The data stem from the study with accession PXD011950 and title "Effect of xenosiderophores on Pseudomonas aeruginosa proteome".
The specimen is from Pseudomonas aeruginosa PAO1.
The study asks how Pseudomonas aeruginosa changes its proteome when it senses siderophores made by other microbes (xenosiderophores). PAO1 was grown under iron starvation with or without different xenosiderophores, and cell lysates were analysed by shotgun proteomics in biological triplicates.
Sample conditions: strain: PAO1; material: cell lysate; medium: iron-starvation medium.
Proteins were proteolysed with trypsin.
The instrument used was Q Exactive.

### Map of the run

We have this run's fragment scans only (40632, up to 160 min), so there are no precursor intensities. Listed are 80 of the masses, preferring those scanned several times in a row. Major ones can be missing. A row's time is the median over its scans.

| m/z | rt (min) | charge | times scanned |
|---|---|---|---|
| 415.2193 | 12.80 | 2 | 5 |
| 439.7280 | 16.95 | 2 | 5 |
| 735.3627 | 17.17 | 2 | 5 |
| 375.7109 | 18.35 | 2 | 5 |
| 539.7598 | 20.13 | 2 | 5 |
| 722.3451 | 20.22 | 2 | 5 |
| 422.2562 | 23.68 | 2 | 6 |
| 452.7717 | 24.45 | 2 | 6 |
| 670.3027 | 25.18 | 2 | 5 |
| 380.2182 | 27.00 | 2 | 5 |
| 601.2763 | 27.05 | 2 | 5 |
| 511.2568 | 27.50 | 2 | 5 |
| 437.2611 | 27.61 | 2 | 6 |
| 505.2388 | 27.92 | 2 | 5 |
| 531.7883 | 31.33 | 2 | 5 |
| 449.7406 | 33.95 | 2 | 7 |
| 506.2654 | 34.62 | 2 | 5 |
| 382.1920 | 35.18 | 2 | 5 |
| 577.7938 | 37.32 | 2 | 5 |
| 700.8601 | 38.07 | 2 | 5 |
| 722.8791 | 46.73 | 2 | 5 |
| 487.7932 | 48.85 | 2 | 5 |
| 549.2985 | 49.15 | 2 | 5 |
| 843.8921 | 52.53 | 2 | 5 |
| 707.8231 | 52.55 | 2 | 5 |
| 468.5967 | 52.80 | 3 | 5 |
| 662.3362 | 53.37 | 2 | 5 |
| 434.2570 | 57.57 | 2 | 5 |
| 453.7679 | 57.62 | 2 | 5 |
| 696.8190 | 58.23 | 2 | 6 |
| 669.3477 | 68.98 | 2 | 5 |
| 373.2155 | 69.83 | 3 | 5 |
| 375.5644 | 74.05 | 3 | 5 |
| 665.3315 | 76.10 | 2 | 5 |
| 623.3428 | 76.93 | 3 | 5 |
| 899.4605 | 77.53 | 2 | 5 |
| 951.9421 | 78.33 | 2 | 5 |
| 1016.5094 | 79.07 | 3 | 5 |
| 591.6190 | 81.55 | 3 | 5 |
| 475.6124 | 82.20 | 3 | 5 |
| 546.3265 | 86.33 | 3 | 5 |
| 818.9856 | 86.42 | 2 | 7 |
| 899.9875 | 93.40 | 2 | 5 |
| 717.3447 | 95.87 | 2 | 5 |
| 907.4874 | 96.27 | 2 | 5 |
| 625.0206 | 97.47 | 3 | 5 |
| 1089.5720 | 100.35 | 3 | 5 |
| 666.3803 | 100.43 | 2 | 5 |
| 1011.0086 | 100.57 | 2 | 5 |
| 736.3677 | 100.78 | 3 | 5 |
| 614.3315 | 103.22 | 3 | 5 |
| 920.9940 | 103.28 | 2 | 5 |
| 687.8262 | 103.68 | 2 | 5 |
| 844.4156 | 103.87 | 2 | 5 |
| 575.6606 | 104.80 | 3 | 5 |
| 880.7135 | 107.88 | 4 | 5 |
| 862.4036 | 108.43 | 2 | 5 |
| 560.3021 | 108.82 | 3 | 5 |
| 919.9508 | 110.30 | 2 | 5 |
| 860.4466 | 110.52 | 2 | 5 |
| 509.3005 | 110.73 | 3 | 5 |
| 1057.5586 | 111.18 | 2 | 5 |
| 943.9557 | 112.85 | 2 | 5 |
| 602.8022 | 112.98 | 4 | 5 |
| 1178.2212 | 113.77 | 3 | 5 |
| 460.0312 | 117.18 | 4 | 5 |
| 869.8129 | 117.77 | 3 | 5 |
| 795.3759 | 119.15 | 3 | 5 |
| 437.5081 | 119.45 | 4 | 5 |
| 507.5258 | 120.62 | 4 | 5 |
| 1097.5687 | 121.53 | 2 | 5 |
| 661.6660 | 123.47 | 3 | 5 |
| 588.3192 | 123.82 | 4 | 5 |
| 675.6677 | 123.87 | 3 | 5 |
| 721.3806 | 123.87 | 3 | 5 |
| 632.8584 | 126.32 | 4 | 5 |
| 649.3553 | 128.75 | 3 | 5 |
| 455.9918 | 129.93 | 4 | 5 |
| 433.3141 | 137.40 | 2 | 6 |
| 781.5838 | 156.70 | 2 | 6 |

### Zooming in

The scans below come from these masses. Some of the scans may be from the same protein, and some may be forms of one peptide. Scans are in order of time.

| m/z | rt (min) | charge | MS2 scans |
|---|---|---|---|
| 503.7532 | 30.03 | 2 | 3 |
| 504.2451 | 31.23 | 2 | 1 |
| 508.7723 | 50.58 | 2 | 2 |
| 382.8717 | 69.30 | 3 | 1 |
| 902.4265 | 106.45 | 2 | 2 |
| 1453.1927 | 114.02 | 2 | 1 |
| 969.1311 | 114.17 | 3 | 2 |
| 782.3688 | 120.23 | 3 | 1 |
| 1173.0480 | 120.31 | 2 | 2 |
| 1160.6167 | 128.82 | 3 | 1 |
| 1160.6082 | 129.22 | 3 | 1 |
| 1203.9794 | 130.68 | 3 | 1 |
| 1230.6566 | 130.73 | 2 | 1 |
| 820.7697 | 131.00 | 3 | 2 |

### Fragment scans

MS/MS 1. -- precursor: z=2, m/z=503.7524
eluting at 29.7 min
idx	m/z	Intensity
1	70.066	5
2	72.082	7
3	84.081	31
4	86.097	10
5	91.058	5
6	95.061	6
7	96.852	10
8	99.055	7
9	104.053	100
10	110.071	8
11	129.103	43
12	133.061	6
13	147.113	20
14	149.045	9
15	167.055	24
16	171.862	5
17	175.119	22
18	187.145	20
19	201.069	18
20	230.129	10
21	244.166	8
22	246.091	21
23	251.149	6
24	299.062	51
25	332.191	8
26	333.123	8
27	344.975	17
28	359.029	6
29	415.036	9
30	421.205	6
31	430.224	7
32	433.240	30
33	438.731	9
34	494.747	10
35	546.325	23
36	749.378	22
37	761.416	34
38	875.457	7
Candidate: MNSQITNAK
Probability correct: 99%
Source protein: Putrescine--pyruvate aminotransferase (spuC, Q9I6J2)
Peak assignments: y1 at 147.113, y3 at 332.191, y4 at 433.240, y5 at 546.325, y7 at 761.416, y8 at 875.457, b2 at 246.091, b3 at 333.123, y1-18 at 129.103, parent-18^2 at 494.747, immonium K-17 at 84.081, immonium L/I at 86.097, immonium M at 104.053

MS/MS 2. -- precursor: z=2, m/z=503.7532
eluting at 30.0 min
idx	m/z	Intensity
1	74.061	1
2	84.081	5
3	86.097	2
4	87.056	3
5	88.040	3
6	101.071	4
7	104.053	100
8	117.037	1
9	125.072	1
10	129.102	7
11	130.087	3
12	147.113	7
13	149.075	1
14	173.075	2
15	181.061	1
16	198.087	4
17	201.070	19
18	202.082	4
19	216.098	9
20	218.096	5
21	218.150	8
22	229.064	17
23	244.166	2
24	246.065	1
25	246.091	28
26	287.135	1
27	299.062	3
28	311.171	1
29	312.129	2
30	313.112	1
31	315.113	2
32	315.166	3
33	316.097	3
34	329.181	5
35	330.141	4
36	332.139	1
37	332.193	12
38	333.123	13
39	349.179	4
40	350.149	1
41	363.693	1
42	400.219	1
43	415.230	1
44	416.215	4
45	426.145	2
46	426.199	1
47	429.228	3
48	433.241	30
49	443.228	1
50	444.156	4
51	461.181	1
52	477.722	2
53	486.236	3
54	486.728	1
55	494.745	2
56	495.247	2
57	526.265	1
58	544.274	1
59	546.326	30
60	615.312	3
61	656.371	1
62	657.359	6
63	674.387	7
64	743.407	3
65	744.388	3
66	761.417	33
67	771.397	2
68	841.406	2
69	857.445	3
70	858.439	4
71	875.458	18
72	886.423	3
The same precursor as scan 1 and at about the same time. The peaks in common include scan 1's b2, b3, y1, y3, y4, y5, y7 and y8.
Candidate: MNSQITNAK
Probability correct: 99%
Source protein: Putrescine--pyruvate aminotransferase (spuC, Q9I6J2)
Peak assignments: y1 at 147.113, y2 at 218.150, y3 at 332.193, y4 at 433.241, y5 at 546.326, y6 at 674.387, y7 at 761.417, y8 at 875.458, b2 at 246.091, b3 at 333.123, b4 at 461.181, y1-18 at 129.102, y1-17 at 130.087, y3-17 at 315.166, y4-18 at 415.230, y4-17 at 416.215, y6-18 at 656.371, y6-17 at 657.359, y6-17^2 at 329.181, y7-18 at 743.407, y7-17 at 744.388, y8-18 at 857.445, y8-17 at 858.439, y8-18^2 at 429.228, b2-17 at 229.064, b3-18 at 315.113, b3-17 at 316.097, b4-17 at 444.156, a2 at 218.096, parent-18^2 at 494.745, SQ-18 internal at 198.087, NS internal at 202.082, SQ internal at 216.098, TNA internal at 287.135, NSQ-18 internal at 312.129, NSQ internal at 330.141, ITNA internal at 400.219, NSQI internal at 443.228, immonium T at 74.061, immonium K-17 at 84.081, immonium L/I at 86.097, immonium N at 87.056, immonium Q at 101.071, immonium M at 104.053, parent-18^2 isotope at 495.247

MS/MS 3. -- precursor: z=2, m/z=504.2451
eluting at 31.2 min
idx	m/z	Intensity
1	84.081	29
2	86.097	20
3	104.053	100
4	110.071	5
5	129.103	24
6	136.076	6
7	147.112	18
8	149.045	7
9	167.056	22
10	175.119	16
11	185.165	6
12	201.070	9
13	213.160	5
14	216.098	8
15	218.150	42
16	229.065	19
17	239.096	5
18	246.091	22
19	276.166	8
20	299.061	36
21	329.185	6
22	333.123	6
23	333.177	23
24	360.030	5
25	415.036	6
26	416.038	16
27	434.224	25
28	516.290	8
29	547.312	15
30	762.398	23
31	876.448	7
Against scan 2, the neutral mass is about 0.98 Da heavier. Shared peaks include that scan's b2, b3, y1 and y2. Moved by the same mass: that scan's y3 to 333.177, y4 to 434.224, y5 to 547.312, y7 to 762.398, y8 to 876.448.
Candidate: MNSQITN(+0.98)AK
Probability correct: 99%
Source protein: Putrescine--pyruvate aminotransferase (spuC, Q9I6J2)
Peak assignments: y1 at 147.112, y2 at 218.150, y3 at 333.177, y4 at 434.224, y5 at 547.312, y7 at 762.398, y8 at 876.448, b2 at 246.091, b3 at 333.123, y1-18 at 129.103, y6-18^2 at 329.185, b2-17 at 229.065, SQ internal at 216.098, immonium K-17 at 84.081, immonium L/I at 86.097, immonium M at 104.053

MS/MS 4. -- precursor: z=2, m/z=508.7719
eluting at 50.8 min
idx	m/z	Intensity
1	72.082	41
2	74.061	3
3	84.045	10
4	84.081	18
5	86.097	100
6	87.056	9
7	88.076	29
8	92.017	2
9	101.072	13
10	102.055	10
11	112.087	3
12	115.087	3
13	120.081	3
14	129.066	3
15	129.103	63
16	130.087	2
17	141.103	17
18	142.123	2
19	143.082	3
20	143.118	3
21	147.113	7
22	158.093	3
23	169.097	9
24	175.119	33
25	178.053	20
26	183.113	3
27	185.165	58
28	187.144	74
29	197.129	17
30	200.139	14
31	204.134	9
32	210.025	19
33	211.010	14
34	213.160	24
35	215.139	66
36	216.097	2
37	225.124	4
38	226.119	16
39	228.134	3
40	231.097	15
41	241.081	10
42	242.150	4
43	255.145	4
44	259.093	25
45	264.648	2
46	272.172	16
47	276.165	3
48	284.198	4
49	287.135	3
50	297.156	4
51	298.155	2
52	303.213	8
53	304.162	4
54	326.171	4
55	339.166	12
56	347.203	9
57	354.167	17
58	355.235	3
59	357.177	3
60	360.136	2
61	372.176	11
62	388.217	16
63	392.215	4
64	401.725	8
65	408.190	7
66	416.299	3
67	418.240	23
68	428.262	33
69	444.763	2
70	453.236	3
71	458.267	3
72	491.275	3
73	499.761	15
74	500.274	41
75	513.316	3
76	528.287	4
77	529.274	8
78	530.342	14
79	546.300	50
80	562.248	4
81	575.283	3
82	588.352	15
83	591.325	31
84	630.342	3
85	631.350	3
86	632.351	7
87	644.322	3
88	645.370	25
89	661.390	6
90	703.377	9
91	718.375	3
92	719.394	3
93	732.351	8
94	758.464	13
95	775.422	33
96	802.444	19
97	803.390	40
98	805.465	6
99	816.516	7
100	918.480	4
Candidate: EELVQAATR
Probability correct: 99%
Source protein: Putrescine--pyruvate aminotransferase (spuC, Q9I6J2)
Peak assignments: y1 at 175.119, y2 at 276.165, y3 at 347.203, y4 at 418.240, y5 at 546.300, y6 at 645.370, b2 at 259.093, b3 at 372.176, y1-17 at 158.093, y5-18 at 528.287, y5-17 at 529.274, y5-18^2 at 264.648, b2-18 at 241.081, b3-18 at 354.167, b4-18 at 453.236, a1 at 102.055, a2 at 231.097, parent-18^2 at 499.761, immonium V at 72.082, immonium T at 74.061, immonium E-18 at 84.045, immonium L/I at 86.097, immonium Q at 101.072, immonium R-17 at 112.087
Another precursor seems to contribute: EINMNIKR/2 at m/z 509.28, with y2 at 303.213, b3 at 357.177, y3 at 416.299, y4 at 530.342, y6 at 775.422

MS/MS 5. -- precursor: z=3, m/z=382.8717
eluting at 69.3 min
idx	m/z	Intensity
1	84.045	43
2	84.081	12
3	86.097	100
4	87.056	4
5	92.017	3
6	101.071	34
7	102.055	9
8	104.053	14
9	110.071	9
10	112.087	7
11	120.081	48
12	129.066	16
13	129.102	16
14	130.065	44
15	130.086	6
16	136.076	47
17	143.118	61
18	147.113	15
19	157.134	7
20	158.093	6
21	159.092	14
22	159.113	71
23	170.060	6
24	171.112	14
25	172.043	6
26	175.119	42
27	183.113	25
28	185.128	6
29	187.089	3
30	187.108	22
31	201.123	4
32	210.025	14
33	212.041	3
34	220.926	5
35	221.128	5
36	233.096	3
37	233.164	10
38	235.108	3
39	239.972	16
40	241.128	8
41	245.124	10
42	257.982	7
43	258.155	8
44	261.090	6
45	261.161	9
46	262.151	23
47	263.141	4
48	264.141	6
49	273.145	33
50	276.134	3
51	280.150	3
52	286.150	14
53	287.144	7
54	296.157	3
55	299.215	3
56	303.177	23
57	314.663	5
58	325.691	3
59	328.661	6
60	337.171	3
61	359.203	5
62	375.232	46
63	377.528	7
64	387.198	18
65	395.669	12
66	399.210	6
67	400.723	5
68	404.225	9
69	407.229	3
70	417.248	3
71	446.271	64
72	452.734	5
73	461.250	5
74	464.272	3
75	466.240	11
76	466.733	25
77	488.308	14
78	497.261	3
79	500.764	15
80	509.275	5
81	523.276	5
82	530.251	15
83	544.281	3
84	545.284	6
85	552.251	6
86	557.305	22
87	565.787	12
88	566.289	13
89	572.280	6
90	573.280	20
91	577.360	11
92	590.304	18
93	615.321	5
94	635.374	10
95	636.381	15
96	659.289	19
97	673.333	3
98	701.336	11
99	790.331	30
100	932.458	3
Candidate: TREWQALSR
Probability correct: 99%
Source protein: Putrescine--pyruvate aminotransferase (spuC, Q9I6J2)
Peak assignments: y1 at 175.119, y2 at 262.151, y3 at 375.232, y4 at 446.271, y8^2 at 523.276, b2 at 258.155, b3 at 387.198, b4 at 573.280, b4^2 at 287.144, b5 at 701.336, y1-17 at 158.093, y2-17 at 245.124, y5-17 at 557.305, b2-17 at 241.128, a3 at 359.203, a4 at 545.284, immonium E-18 at 84.045, immonium L/I at 86.097, immonium Q at 101.071, immonium E at 102.055, immonium R-17 at 112.087, immonium W at 159.092

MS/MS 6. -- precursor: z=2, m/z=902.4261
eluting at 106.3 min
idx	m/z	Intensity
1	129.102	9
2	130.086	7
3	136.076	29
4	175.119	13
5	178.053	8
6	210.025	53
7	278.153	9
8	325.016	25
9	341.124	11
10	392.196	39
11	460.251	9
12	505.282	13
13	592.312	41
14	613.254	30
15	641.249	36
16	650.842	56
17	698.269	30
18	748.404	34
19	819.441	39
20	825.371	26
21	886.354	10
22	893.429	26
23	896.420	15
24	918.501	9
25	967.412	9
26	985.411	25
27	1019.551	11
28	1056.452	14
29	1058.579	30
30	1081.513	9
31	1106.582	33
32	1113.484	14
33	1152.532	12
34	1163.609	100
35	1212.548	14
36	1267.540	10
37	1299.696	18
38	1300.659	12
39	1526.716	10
Candidate: WN(-17.03)GYHGSTVAGVSLGGMK
Probability correct: 70%
Source protein: Putrescine--pyruvate aminotransferase (spuC, Q9I6J2), if the peptide is right
Peak assignments: y2 at 278.153, y4 at 392.196, y5 at 505.282, y6 at 592.312, y8 at 748.404, y9 at 819.441, y10 at 918.501, y11 at 1019.551, y12 at 1106.582, y13 at 1163.609, y14 at 1300.659, y14^2 at 650.842, b3 at 341.124, b5 at 641.249, b6 at 698.269, b8 at 886.354, b9 at 985.411, b10 at 1056.452, b11 at 1113.484, b12 at 1212.548, b16 at 1526.716, y1-18 at 129.102, y1-17 at 130.086, b9-18 at 967.412, a5 at 613.254, parent-18^2 at 893.429, immonium Y at 136.076

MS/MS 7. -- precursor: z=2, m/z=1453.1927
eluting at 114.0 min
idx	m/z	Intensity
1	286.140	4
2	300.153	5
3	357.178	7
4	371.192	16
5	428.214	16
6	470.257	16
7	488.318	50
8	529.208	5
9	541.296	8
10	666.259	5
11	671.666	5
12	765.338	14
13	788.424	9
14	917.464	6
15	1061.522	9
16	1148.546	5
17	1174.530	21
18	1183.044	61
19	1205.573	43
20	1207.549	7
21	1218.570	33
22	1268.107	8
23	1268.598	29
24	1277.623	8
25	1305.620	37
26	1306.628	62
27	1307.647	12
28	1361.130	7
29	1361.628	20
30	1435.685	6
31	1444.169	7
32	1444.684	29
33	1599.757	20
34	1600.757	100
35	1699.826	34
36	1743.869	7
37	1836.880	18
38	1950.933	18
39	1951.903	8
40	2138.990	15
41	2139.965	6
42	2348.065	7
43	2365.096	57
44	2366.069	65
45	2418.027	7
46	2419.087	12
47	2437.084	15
Candidate: AIADVAPEGMNHVFFTGSGSEANDTVLR
Probability correct: 99%
Source protein: Putrescine--pyruvate aminotransferase (spuC, Q9I6J2)
Peak assignments: y4 at 488.318, y7 at 788.424, y8 at 917.464, y10 at 1061.522, y11 at 1148.546, y12 at 1205.573, y13 at 1306.628, y15 at 1600.757, y16 at 1699.826, y17 at 1836.880, y18 at 1950.933, y20 at 2138.990, y22 at 2365.096, y22^2 at 1183.044, y23^2 at 1218.570, y24^2 at 1268.107, y26^2 at 1361.130, b4 at 371.192, b5 at 470.257, b6 at 541.296, b13 at 1305.620, b15 at 1599.757, y22-17 at 2348.065, y22-17^2 at 1174.530, y23-17 at 2419.087, a13 at 1277.623, parent-18^2 at 1444.169, parent-17^2 at 1444.684, ADV internal at 286.140, IAD internal at 300.153, ADVA internal at 357.178, PEGMN internal at 529.208, y26^2 isotope at 1361.628

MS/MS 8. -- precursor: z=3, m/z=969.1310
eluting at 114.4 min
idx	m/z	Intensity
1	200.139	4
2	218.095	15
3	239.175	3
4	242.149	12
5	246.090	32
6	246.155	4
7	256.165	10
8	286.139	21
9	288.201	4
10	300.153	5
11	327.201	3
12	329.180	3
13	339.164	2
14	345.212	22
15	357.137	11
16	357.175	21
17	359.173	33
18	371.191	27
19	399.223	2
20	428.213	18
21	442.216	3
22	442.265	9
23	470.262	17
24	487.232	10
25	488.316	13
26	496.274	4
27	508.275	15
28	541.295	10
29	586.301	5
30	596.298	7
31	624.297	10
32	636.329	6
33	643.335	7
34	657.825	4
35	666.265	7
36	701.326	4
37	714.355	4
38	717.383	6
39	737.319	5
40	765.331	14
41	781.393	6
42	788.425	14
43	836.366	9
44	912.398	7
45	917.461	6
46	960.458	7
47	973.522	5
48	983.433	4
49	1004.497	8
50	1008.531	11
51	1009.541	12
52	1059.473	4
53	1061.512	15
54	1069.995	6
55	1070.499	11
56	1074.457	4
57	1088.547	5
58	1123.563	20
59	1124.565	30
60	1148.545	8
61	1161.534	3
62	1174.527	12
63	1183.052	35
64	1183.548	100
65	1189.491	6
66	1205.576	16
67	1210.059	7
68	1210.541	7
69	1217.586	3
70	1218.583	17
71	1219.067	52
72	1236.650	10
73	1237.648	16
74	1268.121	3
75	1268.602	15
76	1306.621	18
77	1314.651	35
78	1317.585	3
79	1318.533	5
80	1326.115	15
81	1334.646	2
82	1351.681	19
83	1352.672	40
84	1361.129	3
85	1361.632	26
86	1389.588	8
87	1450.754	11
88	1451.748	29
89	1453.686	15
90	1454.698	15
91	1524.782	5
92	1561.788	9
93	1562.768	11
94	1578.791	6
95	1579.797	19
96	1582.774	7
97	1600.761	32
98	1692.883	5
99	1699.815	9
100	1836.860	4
The same neutral mass as scan 7, at another charge and at about the same time. The peaks in common include that scan's y13, y15, y16, y17, y22^2, y23^2, y24^2 and y26^2.
Candidate: AIADVAPEGMNHVFFTGSGSEANDTVLR
Probability correct: 99%
Source protein: Putrescine--pyruvate aminotransferase (spuC, Q9I6J2)
Peak assignments: y2 at 288.201, y4 at 488.316, y6 at 717.383, y7 at 788.425, y8 at 917.461, y9 at 1004.497, y10 at 1061.512, y11 at 1148.545, y12 at 1205.576, y13 at 1306.621, y14 at 1453.686, y15 at 1600.761, y16 at 1699.815, y17 at 1836.860, y20^2 at 1069.995, y22^2 at 1183.052, y23^2 at 1218.583, y24^2 at 1268.121, y26^2 at 1361.129, b3 at 256.165, b4 at 371.191, b5 at 470.262, b6 at 541.295, b21^2 at 1059.473, y15-18 at 1582.774, y22-17^2 at 1174.527, y23-17^2 at 1210.059, a5 at 442.265, ADV internal at 286.139, IAD internal at 300.153, ADVA internal at 357.175, IADV internal at 399.223, PEGMNH internal at 666.265, y20^2 isotope at 1070.499, y14 isotope at 1454.698

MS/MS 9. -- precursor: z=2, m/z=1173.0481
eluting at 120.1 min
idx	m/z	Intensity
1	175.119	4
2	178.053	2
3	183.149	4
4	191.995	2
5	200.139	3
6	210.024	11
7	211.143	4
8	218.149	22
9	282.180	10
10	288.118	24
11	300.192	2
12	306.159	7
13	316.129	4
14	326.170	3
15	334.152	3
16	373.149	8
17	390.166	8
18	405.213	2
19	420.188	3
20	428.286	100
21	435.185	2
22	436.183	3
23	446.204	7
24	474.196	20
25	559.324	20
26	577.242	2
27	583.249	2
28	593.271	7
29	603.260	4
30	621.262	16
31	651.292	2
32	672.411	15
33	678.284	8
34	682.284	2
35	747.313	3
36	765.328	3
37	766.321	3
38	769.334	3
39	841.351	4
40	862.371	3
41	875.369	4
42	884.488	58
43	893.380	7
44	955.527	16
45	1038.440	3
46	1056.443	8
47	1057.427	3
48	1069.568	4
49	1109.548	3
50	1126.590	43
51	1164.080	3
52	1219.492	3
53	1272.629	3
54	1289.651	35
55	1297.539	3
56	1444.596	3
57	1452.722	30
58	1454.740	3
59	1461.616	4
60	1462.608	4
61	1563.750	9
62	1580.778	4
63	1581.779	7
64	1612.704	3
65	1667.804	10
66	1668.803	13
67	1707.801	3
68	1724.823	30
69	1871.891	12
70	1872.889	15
Candidate: TGEWFGSQYYGNAPDLMPIAK
Probability correct: 99%
Source protein: Putrescine--pyruvate aminotransferase (spuC, Q9I6J2)
Peak assignments: y2 at 218.149, y4 at 428.286, y5 at 559.324, y6 at 672.411, y8 at 884.488, y9 at 955.527, y10 at 1069.568, y11 at 1126.590, y12 at 1289.651, y13 at 1452.722, y14 at 1580.778, y15 at 1667.804, y16 at 1724.823, y17 at 1871.891, b3 at 288.118, b4 at 474.196, b5 at 621.262, b6 at 678.284, b8 at 893.380, b9 at 1056.443, b10 at 1219.492, b13 at 1461.616, y2-18 at 200.139, y12-17 at 1272.629, y14-17 at 1563.750, y16-17 at 1707.801, b5-18 at 603.260, b7-18 at 747.313, b8-18 at 875.369, b9-18 at 1038.440, a4 at 446.204, a5 at 593.271, PI-28 internal at 183.149, PI internal at 211.143, PIA internal at 282.180, WF-28 internal at 306.159, EW internal at 316.129, PDL internal at 326.170, WF internal at 334.152, GEW internal at 373.149, FGSQ internal at 420.188, GSQY internal at 436.183, b13 isotope at 1462.608, y14 isotope at 1581.779, y15 isotope at 1668.803, y17 isotope at 1872.889

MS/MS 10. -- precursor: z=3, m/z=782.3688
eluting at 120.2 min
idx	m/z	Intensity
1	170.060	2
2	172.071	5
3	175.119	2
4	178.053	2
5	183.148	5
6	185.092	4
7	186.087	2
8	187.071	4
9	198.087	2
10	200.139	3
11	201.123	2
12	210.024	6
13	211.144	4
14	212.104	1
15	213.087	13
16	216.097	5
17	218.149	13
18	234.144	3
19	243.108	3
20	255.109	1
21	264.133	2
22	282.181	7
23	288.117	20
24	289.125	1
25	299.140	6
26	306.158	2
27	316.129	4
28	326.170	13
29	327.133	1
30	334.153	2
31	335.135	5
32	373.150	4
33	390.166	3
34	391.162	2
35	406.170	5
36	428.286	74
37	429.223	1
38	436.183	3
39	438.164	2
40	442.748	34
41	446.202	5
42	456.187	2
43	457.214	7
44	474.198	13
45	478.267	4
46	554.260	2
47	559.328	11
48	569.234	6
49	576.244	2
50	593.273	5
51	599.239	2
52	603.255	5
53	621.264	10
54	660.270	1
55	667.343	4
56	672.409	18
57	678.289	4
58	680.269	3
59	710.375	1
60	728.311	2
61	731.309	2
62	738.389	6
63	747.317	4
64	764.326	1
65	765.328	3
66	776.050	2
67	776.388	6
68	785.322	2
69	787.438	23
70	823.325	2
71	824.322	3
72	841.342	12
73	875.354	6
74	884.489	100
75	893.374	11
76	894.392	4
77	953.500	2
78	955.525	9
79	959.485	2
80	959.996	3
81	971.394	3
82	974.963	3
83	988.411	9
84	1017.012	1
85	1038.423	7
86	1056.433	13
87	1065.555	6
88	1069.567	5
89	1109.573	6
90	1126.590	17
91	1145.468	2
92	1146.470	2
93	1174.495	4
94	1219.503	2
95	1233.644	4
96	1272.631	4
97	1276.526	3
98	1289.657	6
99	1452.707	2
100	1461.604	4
The same neutral mass as scan 9, in a different charge state and at about the same time. Recurring here: that scan's y5, y6, y8, y9, y10, y11, y12 and y13.
Candidate: TGEWFGSQYYGNAPDLMPIAK
Probability correct: 99%
Source protein: Putrescine--pyruvate aminotransferase (spuC, Q9I6J2)
Peak assignments: y2 at 218.149, y4 at 428.286, y5 at 559.328, y6 at 672.409, y7 at 787.438, y8 at 884.489, y8^2 at 442.748, y9 at 955.525, y9^2 at 478.267, y10 at 1069.567, y11 at 1126.590, y12 at 1289.657, y13 at 1452.707, b3 at 288.117, b4 at 474.198, b5 at 621.264, b6 at 678.289, b8 at 893.374, b9 at 1056.433, b10 at 1219.503, b11 at 1276.526, b13 at 1461.604, y2-18 at 200.139, y2-17 at 201.123, y11-17 at 1109.573, y12-17 at 1272.631, b4-18 at 456.187, b5-18 at 603.255, b6-18 at 660.270, b9-18 at 1038.423, a4 at 446.202, a5 at 593.273, GN internal at 172.071, PI-28 internal at 183.148, PD-28 internal at 185.092, NA internal at 186.087, GE internal at 187.071, SQ-18 internal at 198.087, PI internal at 211.144, PD internal at 213.087, SQ internal at 216.097, GNA internal at 243.108, PIA internal at 282.181, YY-28 internal at 299.140, WF-28 internal at 306.158, EW internal at 316.129, PDL internal at 326.170, YY internal at 327.133, WF internal at 334.153, YGN internal at 335.135, GEW internal at 373.150, YGNA internal at 406.170, GSQY internal at 436.183, PDLM internal at 457.214, PDLMP internal at 554.260, PDLMPI internal at 667.343

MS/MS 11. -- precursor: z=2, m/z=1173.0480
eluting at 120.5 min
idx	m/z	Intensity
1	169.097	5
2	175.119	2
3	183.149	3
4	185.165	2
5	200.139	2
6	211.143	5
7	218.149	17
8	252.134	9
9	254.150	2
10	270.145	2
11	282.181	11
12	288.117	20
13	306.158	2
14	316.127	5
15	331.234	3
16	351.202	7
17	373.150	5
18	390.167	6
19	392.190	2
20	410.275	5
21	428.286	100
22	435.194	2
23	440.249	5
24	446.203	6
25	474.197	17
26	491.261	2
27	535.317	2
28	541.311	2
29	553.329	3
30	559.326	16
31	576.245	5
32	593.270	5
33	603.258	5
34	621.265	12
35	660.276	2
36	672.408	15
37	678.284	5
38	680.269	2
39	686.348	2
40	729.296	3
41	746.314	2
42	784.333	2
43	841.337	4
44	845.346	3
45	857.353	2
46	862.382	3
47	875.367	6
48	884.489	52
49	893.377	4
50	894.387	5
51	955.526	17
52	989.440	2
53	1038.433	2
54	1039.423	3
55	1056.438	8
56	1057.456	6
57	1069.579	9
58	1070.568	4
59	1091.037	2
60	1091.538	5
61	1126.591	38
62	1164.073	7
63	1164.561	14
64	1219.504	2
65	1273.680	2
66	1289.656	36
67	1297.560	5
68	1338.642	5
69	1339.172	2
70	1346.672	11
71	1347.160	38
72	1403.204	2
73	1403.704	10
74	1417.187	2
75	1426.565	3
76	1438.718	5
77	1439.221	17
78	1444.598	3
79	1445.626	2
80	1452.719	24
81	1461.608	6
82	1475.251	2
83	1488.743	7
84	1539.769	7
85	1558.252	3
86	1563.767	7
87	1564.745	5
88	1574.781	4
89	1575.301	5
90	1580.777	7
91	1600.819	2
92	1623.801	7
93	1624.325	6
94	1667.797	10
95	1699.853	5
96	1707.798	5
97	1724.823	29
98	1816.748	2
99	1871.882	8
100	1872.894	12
The same precursor as scan 9 and at about the same time. Recurring here: that scan's y10, y11, y12, y13, y14, y15, y16 and y17.
Candidate: TGEWFGSQYYGNAPDLMPIAK
Probability correct: 99%
Source protein: Putrescine--pyruvate aminotransferase (spuC, Q9I6J2)
Peak assignments: y2 at 218.149, y3 at 331.234, y4 at 428.286, y5 at 559.326, y6 at 672.408, y8 at 884.489, y9 at 955.526, y10 at 1069.579, y11 at 1126.591, y12 at 1289.656, y13 at 1452.719, y14 at 1580.777, y15 at 1667.797, y16 at 1724.823, y17 at 1871.882, b3 at 288.117, b4 at 474.197, b5 at 621.265, b6 at 678.284, b8 at 893.377, b9 at 1056.438, b10 at 1219.504, b13 at 1461.608, y2-18 at 200.139, y4-18 at 410.275, y16-17 at 1707.798, b5-18 at 603.258, b6-18 at 660.276, b8-18 at 875.367, b9-18 at 1038.433, b9-17 at 1039.423, a4 at 446.203, a5 at 593.270, AP internal at 169.097, PI-28 internal at 183.149, PI internal at 211.143, PIA internal at 282.181, EW internal at 316.127, GEW internal at 373.150, b8 isotope at 894.387, y17 isotope at 1872.894

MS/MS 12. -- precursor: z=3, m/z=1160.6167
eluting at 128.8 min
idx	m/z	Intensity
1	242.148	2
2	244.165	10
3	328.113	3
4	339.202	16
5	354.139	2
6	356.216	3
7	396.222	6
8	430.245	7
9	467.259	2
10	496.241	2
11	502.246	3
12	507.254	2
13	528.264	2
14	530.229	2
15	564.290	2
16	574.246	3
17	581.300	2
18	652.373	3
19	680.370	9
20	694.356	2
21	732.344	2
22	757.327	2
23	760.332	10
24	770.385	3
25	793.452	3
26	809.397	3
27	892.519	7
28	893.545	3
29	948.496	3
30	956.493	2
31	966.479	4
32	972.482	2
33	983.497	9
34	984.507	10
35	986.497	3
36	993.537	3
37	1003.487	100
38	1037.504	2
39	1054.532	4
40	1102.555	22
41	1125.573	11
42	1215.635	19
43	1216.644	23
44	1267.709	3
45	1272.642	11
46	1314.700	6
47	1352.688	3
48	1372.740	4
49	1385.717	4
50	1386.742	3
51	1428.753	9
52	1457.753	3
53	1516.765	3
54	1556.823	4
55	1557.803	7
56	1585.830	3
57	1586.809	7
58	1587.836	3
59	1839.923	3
Candidate: ILEVGEENVAAFIAEPIQGAGGVIVPPDTYWPK
Probability correct: 90%
Source protein: Putrescine--pyruvate aminotransferase (spuC, Q9I6J2)
Peak assignments: y2 at 244.165, y3 at 430.245, y5 at 694.356, y6 at 809.397, y8 at 1003.487, y8^2 at 502.246, y9 at 1102.555, y10 at 1215.635, y11 at 1314.700, y13 at 1428.753, y15 at 1556.823, b3 at 356.216, b7 at 770.385, b9 at 983.497, b10 at 1054.532, b11 at 1125.573, b12 at 1272.642, b13 at 1385.717, b15 at 1585.830, b9-17 at 966.479, b10-17 at 1037.504, a15 at 1557.803, IQ internal at 242.148, PIQ internal at 339.202, PIQG internal at 396.222, PIQGA internal at 467.259, PPDTY internal at 574.246, PPDTYW internal at 760.332, b9 isotope at 984.507, y10 isotope at 1216.644

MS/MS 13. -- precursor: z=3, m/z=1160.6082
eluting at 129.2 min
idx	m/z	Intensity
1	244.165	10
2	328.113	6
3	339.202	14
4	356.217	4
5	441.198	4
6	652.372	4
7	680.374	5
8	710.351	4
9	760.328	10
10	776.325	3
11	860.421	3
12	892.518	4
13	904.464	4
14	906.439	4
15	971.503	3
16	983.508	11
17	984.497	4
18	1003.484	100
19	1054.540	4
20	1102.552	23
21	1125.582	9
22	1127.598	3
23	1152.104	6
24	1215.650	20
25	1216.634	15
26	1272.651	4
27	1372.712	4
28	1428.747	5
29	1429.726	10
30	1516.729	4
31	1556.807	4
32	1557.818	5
Same precursor as scan 12 and at about the same time. Recurring here: that scan's b11, b12, y2, y8, y9, y10, y13 and y15.
Candidate: ILEVGEENVAAFIAEPIQGAGGVIVPPDTYWPK
Probability correct: 90%
Source protein: Putrescine--pyruvate aminotransferase (spuC, Q9I6J2)
Peak assignments: y2 at 244.165, y7 at 906.439, y8 at 1003.484, y9 at 1102.552, y10 at 1215.650, y13 at 1428.747, y15 at 1556.807, b3 at 356.217, b9 at 983.508, b10 at 1054.540, b11 at 1125.582, b12 at 1272.651, PIQ internal at 339.202, PPDTYW internal at 760.328, y15 isotope at 1557.818

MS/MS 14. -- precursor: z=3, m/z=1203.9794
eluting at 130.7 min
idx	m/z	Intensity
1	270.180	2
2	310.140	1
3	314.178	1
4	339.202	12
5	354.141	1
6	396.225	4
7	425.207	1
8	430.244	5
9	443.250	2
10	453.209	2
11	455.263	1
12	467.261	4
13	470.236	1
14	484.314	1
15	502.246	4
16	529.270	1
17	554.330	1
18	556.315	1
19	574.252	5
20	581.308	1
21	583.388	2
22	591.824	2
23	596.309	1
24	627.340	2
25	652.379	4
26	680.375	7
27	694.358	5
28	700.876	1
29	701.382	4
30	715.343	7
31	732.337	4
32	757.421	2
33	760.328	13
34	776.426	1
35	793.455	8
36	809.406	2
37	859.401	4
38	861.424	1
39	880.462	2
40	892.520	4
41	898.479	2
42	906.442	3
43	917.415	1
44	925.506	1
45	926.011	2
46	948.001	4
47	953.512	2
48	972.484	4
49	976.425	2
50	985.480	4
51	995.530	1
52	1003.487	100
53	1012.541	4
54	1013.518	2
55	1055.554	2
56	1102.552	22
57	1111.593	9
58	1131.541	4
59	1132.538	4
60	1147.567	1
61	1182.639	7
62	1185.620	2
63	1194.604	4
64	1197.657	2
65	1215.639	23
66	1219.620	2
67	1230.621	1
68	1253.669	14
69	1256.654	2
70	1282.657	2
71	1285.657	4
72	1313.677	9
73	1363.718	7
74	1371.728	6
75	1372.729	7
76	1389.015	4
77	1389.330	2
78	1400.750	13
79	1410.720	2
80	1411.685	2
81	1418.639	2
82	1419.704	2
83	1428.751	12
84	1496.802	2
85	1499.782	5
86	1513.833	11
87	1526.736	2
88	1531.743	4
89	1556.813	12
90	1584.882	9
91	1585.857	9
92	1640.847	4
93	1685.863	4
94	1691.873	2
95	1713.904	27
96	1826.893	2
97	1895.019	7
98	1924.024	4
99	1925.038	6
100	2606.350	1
Candidate: KILEVGEENVAAFIAEPIQGAGGVIVPPDTYWPK via the M+2 peak
Probability correct: 98%
Source protein: Putrescine--pyruvate aminotransferase (spuC, Q9I6J2)
Peak assignments: y3 at 430.244, y5 at 694.358, y7 at 906.442, y8 at 1003.487, y8^2 at 502.246, y9 at 1102.552, y10 at 1215.639, y12 at 1371.728, y13 at 1428.751, y14 at 1499.782, y15 at 1556.813, y18 at 1895.019, y18^2 at 948.001, b4 at 484.314, b5 at 583.388, b8 at 898.479, b9 at 1012.541, b10 at 1111.593, b11 at 1182.639, b11^2 at 591.824, b12 at 1253.669, b12^2 at 627.340, b13 at 1400.750, b13^2 at 700.876, b14 at 1513.833, b14^2 at 757.421, b15 at 1584.882, b16 at 1713.904, b18 at 1924.024, y8-18 at 985.480, y13-18 at 1410.720, b8-18 at 880.462, b14-17 at 1496.802, b18-18^2 at 953.512, GVI internal at 270.180, PPD internal at 310.140, PIQ internal at 339.202, PIQG internal at 396.225, PIQGA internal at 467.261, PPDTY internal at 574.252, PPDTYW internal at 760.328, b13^2 isotope at 701.382, y12 isotope at 1372.729, b18 isotope at 1925.038

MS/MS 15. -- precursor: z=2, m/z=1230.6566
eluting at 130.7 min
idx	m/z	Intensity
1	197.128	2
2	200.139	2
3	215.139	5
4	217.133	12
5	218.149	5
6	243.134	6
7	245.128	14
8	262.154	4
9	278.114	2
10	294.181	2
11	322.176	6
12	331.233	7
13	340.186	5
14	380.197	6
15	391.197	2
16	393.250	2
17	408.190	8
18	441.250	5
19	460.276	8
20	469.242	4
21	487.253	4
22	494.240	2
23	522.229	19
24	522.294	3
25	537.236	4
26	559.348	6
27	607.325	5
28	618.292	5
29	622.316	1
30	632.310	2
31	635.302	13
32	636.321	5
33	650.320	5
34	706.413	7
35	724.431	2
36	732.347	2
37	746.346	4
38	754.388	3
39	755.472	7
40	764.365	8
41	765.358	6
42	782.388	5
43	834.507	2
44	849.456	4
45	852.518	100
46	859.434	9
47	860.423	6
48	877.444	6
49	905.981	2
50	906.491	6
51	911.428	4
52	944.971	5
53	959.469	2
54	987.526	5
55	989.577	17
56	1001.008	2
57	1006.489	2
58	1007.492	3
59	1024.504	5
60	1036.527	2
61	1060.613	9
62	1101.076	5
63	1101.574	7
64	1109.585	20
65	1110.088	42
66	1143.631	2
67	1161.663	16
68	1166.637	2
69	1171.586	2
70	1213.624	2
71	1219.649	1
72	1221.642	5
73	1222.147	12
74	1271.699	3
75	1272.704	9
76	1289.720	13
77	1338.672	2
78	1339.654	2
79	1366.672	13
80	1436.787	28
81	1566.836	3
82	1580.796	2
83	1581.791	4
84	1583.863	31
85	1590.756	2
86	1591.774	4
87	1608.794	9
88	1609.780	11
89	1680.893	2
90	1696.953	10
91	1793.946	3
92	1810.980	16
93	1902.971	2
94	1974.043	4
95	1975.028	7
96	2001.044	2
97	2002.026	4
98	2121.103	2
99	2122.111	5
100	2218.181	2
Candidate: ELPFYNLFFQTAHPPVVELAK
Probability correct: 99%
Source protein: Putrescine--pyruvate aminotransferase (spuC, Q9I6J2)
Peak assignments: y2 at 218.149, y3 at 331.233, y4 at 460.276, y5 at 559.348, y7 at 755.472, y8 at 852.518, y9 at 989.577, y10 at 1060.613, y11 at 1161.663, y12 at 1289.720, y13 at 1436.787, y14 at 1583.863, y15 at 1696.953, y16 at 1810.980, y17 at 1974.043, y17^2 at 987.526, y18 at 2121.103, y19 at 2218.181, y19^2 at 1109.585, b2 at 243.134, b3 at 340.186, b4 at 487.253, b5 at 650.320, b6 at 764.365, b7 at 877.444, b8 at 1024.504, b9 at 1171.586, b13 at 1608.794, b17 at 2001.044, b17^2 at 1001.008, y2-18 at 200.139, y8-18 at 834.507, y10-17^2 at 522.294, y12-18 at 1271.699, y12-17 at 1272.704, y14-17 at 1566.836, y16-17 at 1793.946, y19-17^2 at 1101.076, b3-18 at 322.176, b4-18 at 469.242, b5-18 at 632.310, b6-18 at 746.346, b7-18 at 859.434, b7-17 at 860.423, b8-17 at 1007.492, b13-18 at 1590.756, b13-17 at 1591.774, a2 at 215.139, a13 at 1580.796, parent-18^2 at 1221.642, parent-17^2 at 1222.147, PV internal at 197.128, PF-28 internal at 217.133, PF internal at 245.128, YN internal at 278.114, PPV internal at 294.181, YNL internal at 391.197, PPVV internal at 393.250, PFY internal at 408.190, PFYNLF internal at 782.388, y19-17^2 isotope at 1101.574, y19^2 isotope at 1110.088

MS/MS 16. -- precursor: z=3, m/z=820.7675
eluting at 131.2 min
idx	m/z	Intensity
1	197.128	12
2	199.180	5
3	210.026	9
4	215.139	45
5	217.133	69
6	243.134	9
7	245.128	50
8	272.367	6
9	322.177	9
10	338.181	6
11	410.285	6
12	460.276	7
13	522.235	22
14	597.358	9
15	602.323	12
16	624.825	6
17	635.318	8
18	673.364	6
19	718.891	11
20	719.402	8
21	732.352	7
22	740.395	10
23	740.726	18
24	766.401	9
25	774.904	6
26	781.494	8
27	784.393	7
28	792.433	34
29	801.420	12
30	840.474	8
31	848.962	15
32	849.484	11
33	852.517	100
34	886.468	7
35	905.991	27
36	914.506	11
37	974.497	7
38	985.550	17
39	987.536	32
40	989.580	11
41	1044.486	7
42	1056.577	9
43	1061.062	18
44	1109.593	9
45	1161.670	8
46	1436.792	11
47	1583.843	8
Same neutral mass as scan 15, at another charge and at about the same time. The peaks in common include scan 15's y4, y8, y9, y11, y13, y14, y17^2 and y19^2.
Candidate: ELPFYNLFFQTAHPPVVELAK
Probability correct: 99%
Source protein: Putrescine--pyruvate aminotransferase (spuC, Q9I6J2)
Peak assignments: y4 at 460.276, y8 at 852.517, y9 at 989.580, y11 at 1161.670, y13 at 1436.792, y13^2 at 718.891, y14 at 1583.843, y14^2 at 792.433, y15^2 at 848.962, y16^2 at 905.991, y17^2 at 987.536, y18^2 at 1061.062, y19^2 at 1109.593, b2 at 243.134, y15-17^2 at 840.474, b3-18 at 322.177, a2 at 215.139, PV internal at 197.128, PF-28 internal at 217.133, PF internal at 245.128, PFYN internal at 522.235, PFYNL internal at 635.318

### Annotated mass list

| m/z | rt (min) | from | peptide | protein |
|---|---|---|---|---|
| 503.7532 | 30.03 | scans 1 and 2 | MNSQITNAK | spuC |
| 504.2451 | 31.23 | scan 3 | MNSQITN(+0.98)AK | spuC |
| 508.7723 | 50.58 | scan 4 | EELVQAATR | spuC |
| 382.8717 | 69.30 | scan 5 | TREWQALSR | spuC |
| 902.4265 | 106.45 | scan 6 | WN(-17.03)GYHGSTVAGVSLGGMK (uncertain) | spuC, if the peptide is right |
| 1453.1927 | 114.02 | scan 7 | AIADVAPEGMNHVFFTGSGSEANDTVLR | spuC |
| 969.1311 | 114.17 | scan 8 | AIADVAPEGMNHVFFTGSGSEANDTVLR | spuC |
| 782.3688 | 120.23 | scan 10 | TGEWFGSQYYGNAPDLMPIAK | spuC |
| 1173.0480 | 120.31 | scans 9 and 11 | TGEWFGSQYYGNAPDLMPIAK | spuC |
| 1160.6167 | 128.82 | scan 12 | ILEVGEENVAAFIAEPIQGAGGVIVPPDTYWPK | spuC |
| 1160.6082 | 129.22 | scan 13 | ILEVGEENVAAFIAEPIQGAGGVIVPPDTYWPK | spuC |
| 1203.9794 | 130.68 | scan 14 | KILEVGEENVAAFIAEPIQGAGGVIVPPDTYWPK via the M+2 peak | spuC |
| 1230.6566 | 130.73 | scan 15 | ELPFYNLFFQTAHPPVVELAK | spuC |
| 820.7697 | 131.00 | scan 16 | ELPFYNLFFQTAHPPVVELAK | spuC |

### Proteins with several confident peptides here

- Scans 1, 2, 3, 4, 5, 7, 8, 9, 10, 11, 12, 13, 14, 15 and 16: 8 peptides of Putrescine--pyruvate aminotransferase (spuC, Q9I6J2). These scans cover residues 1-18, 72-80, 84-132, 214-247 and 271-291 of its 456 residues. Scan 6 may belong here too.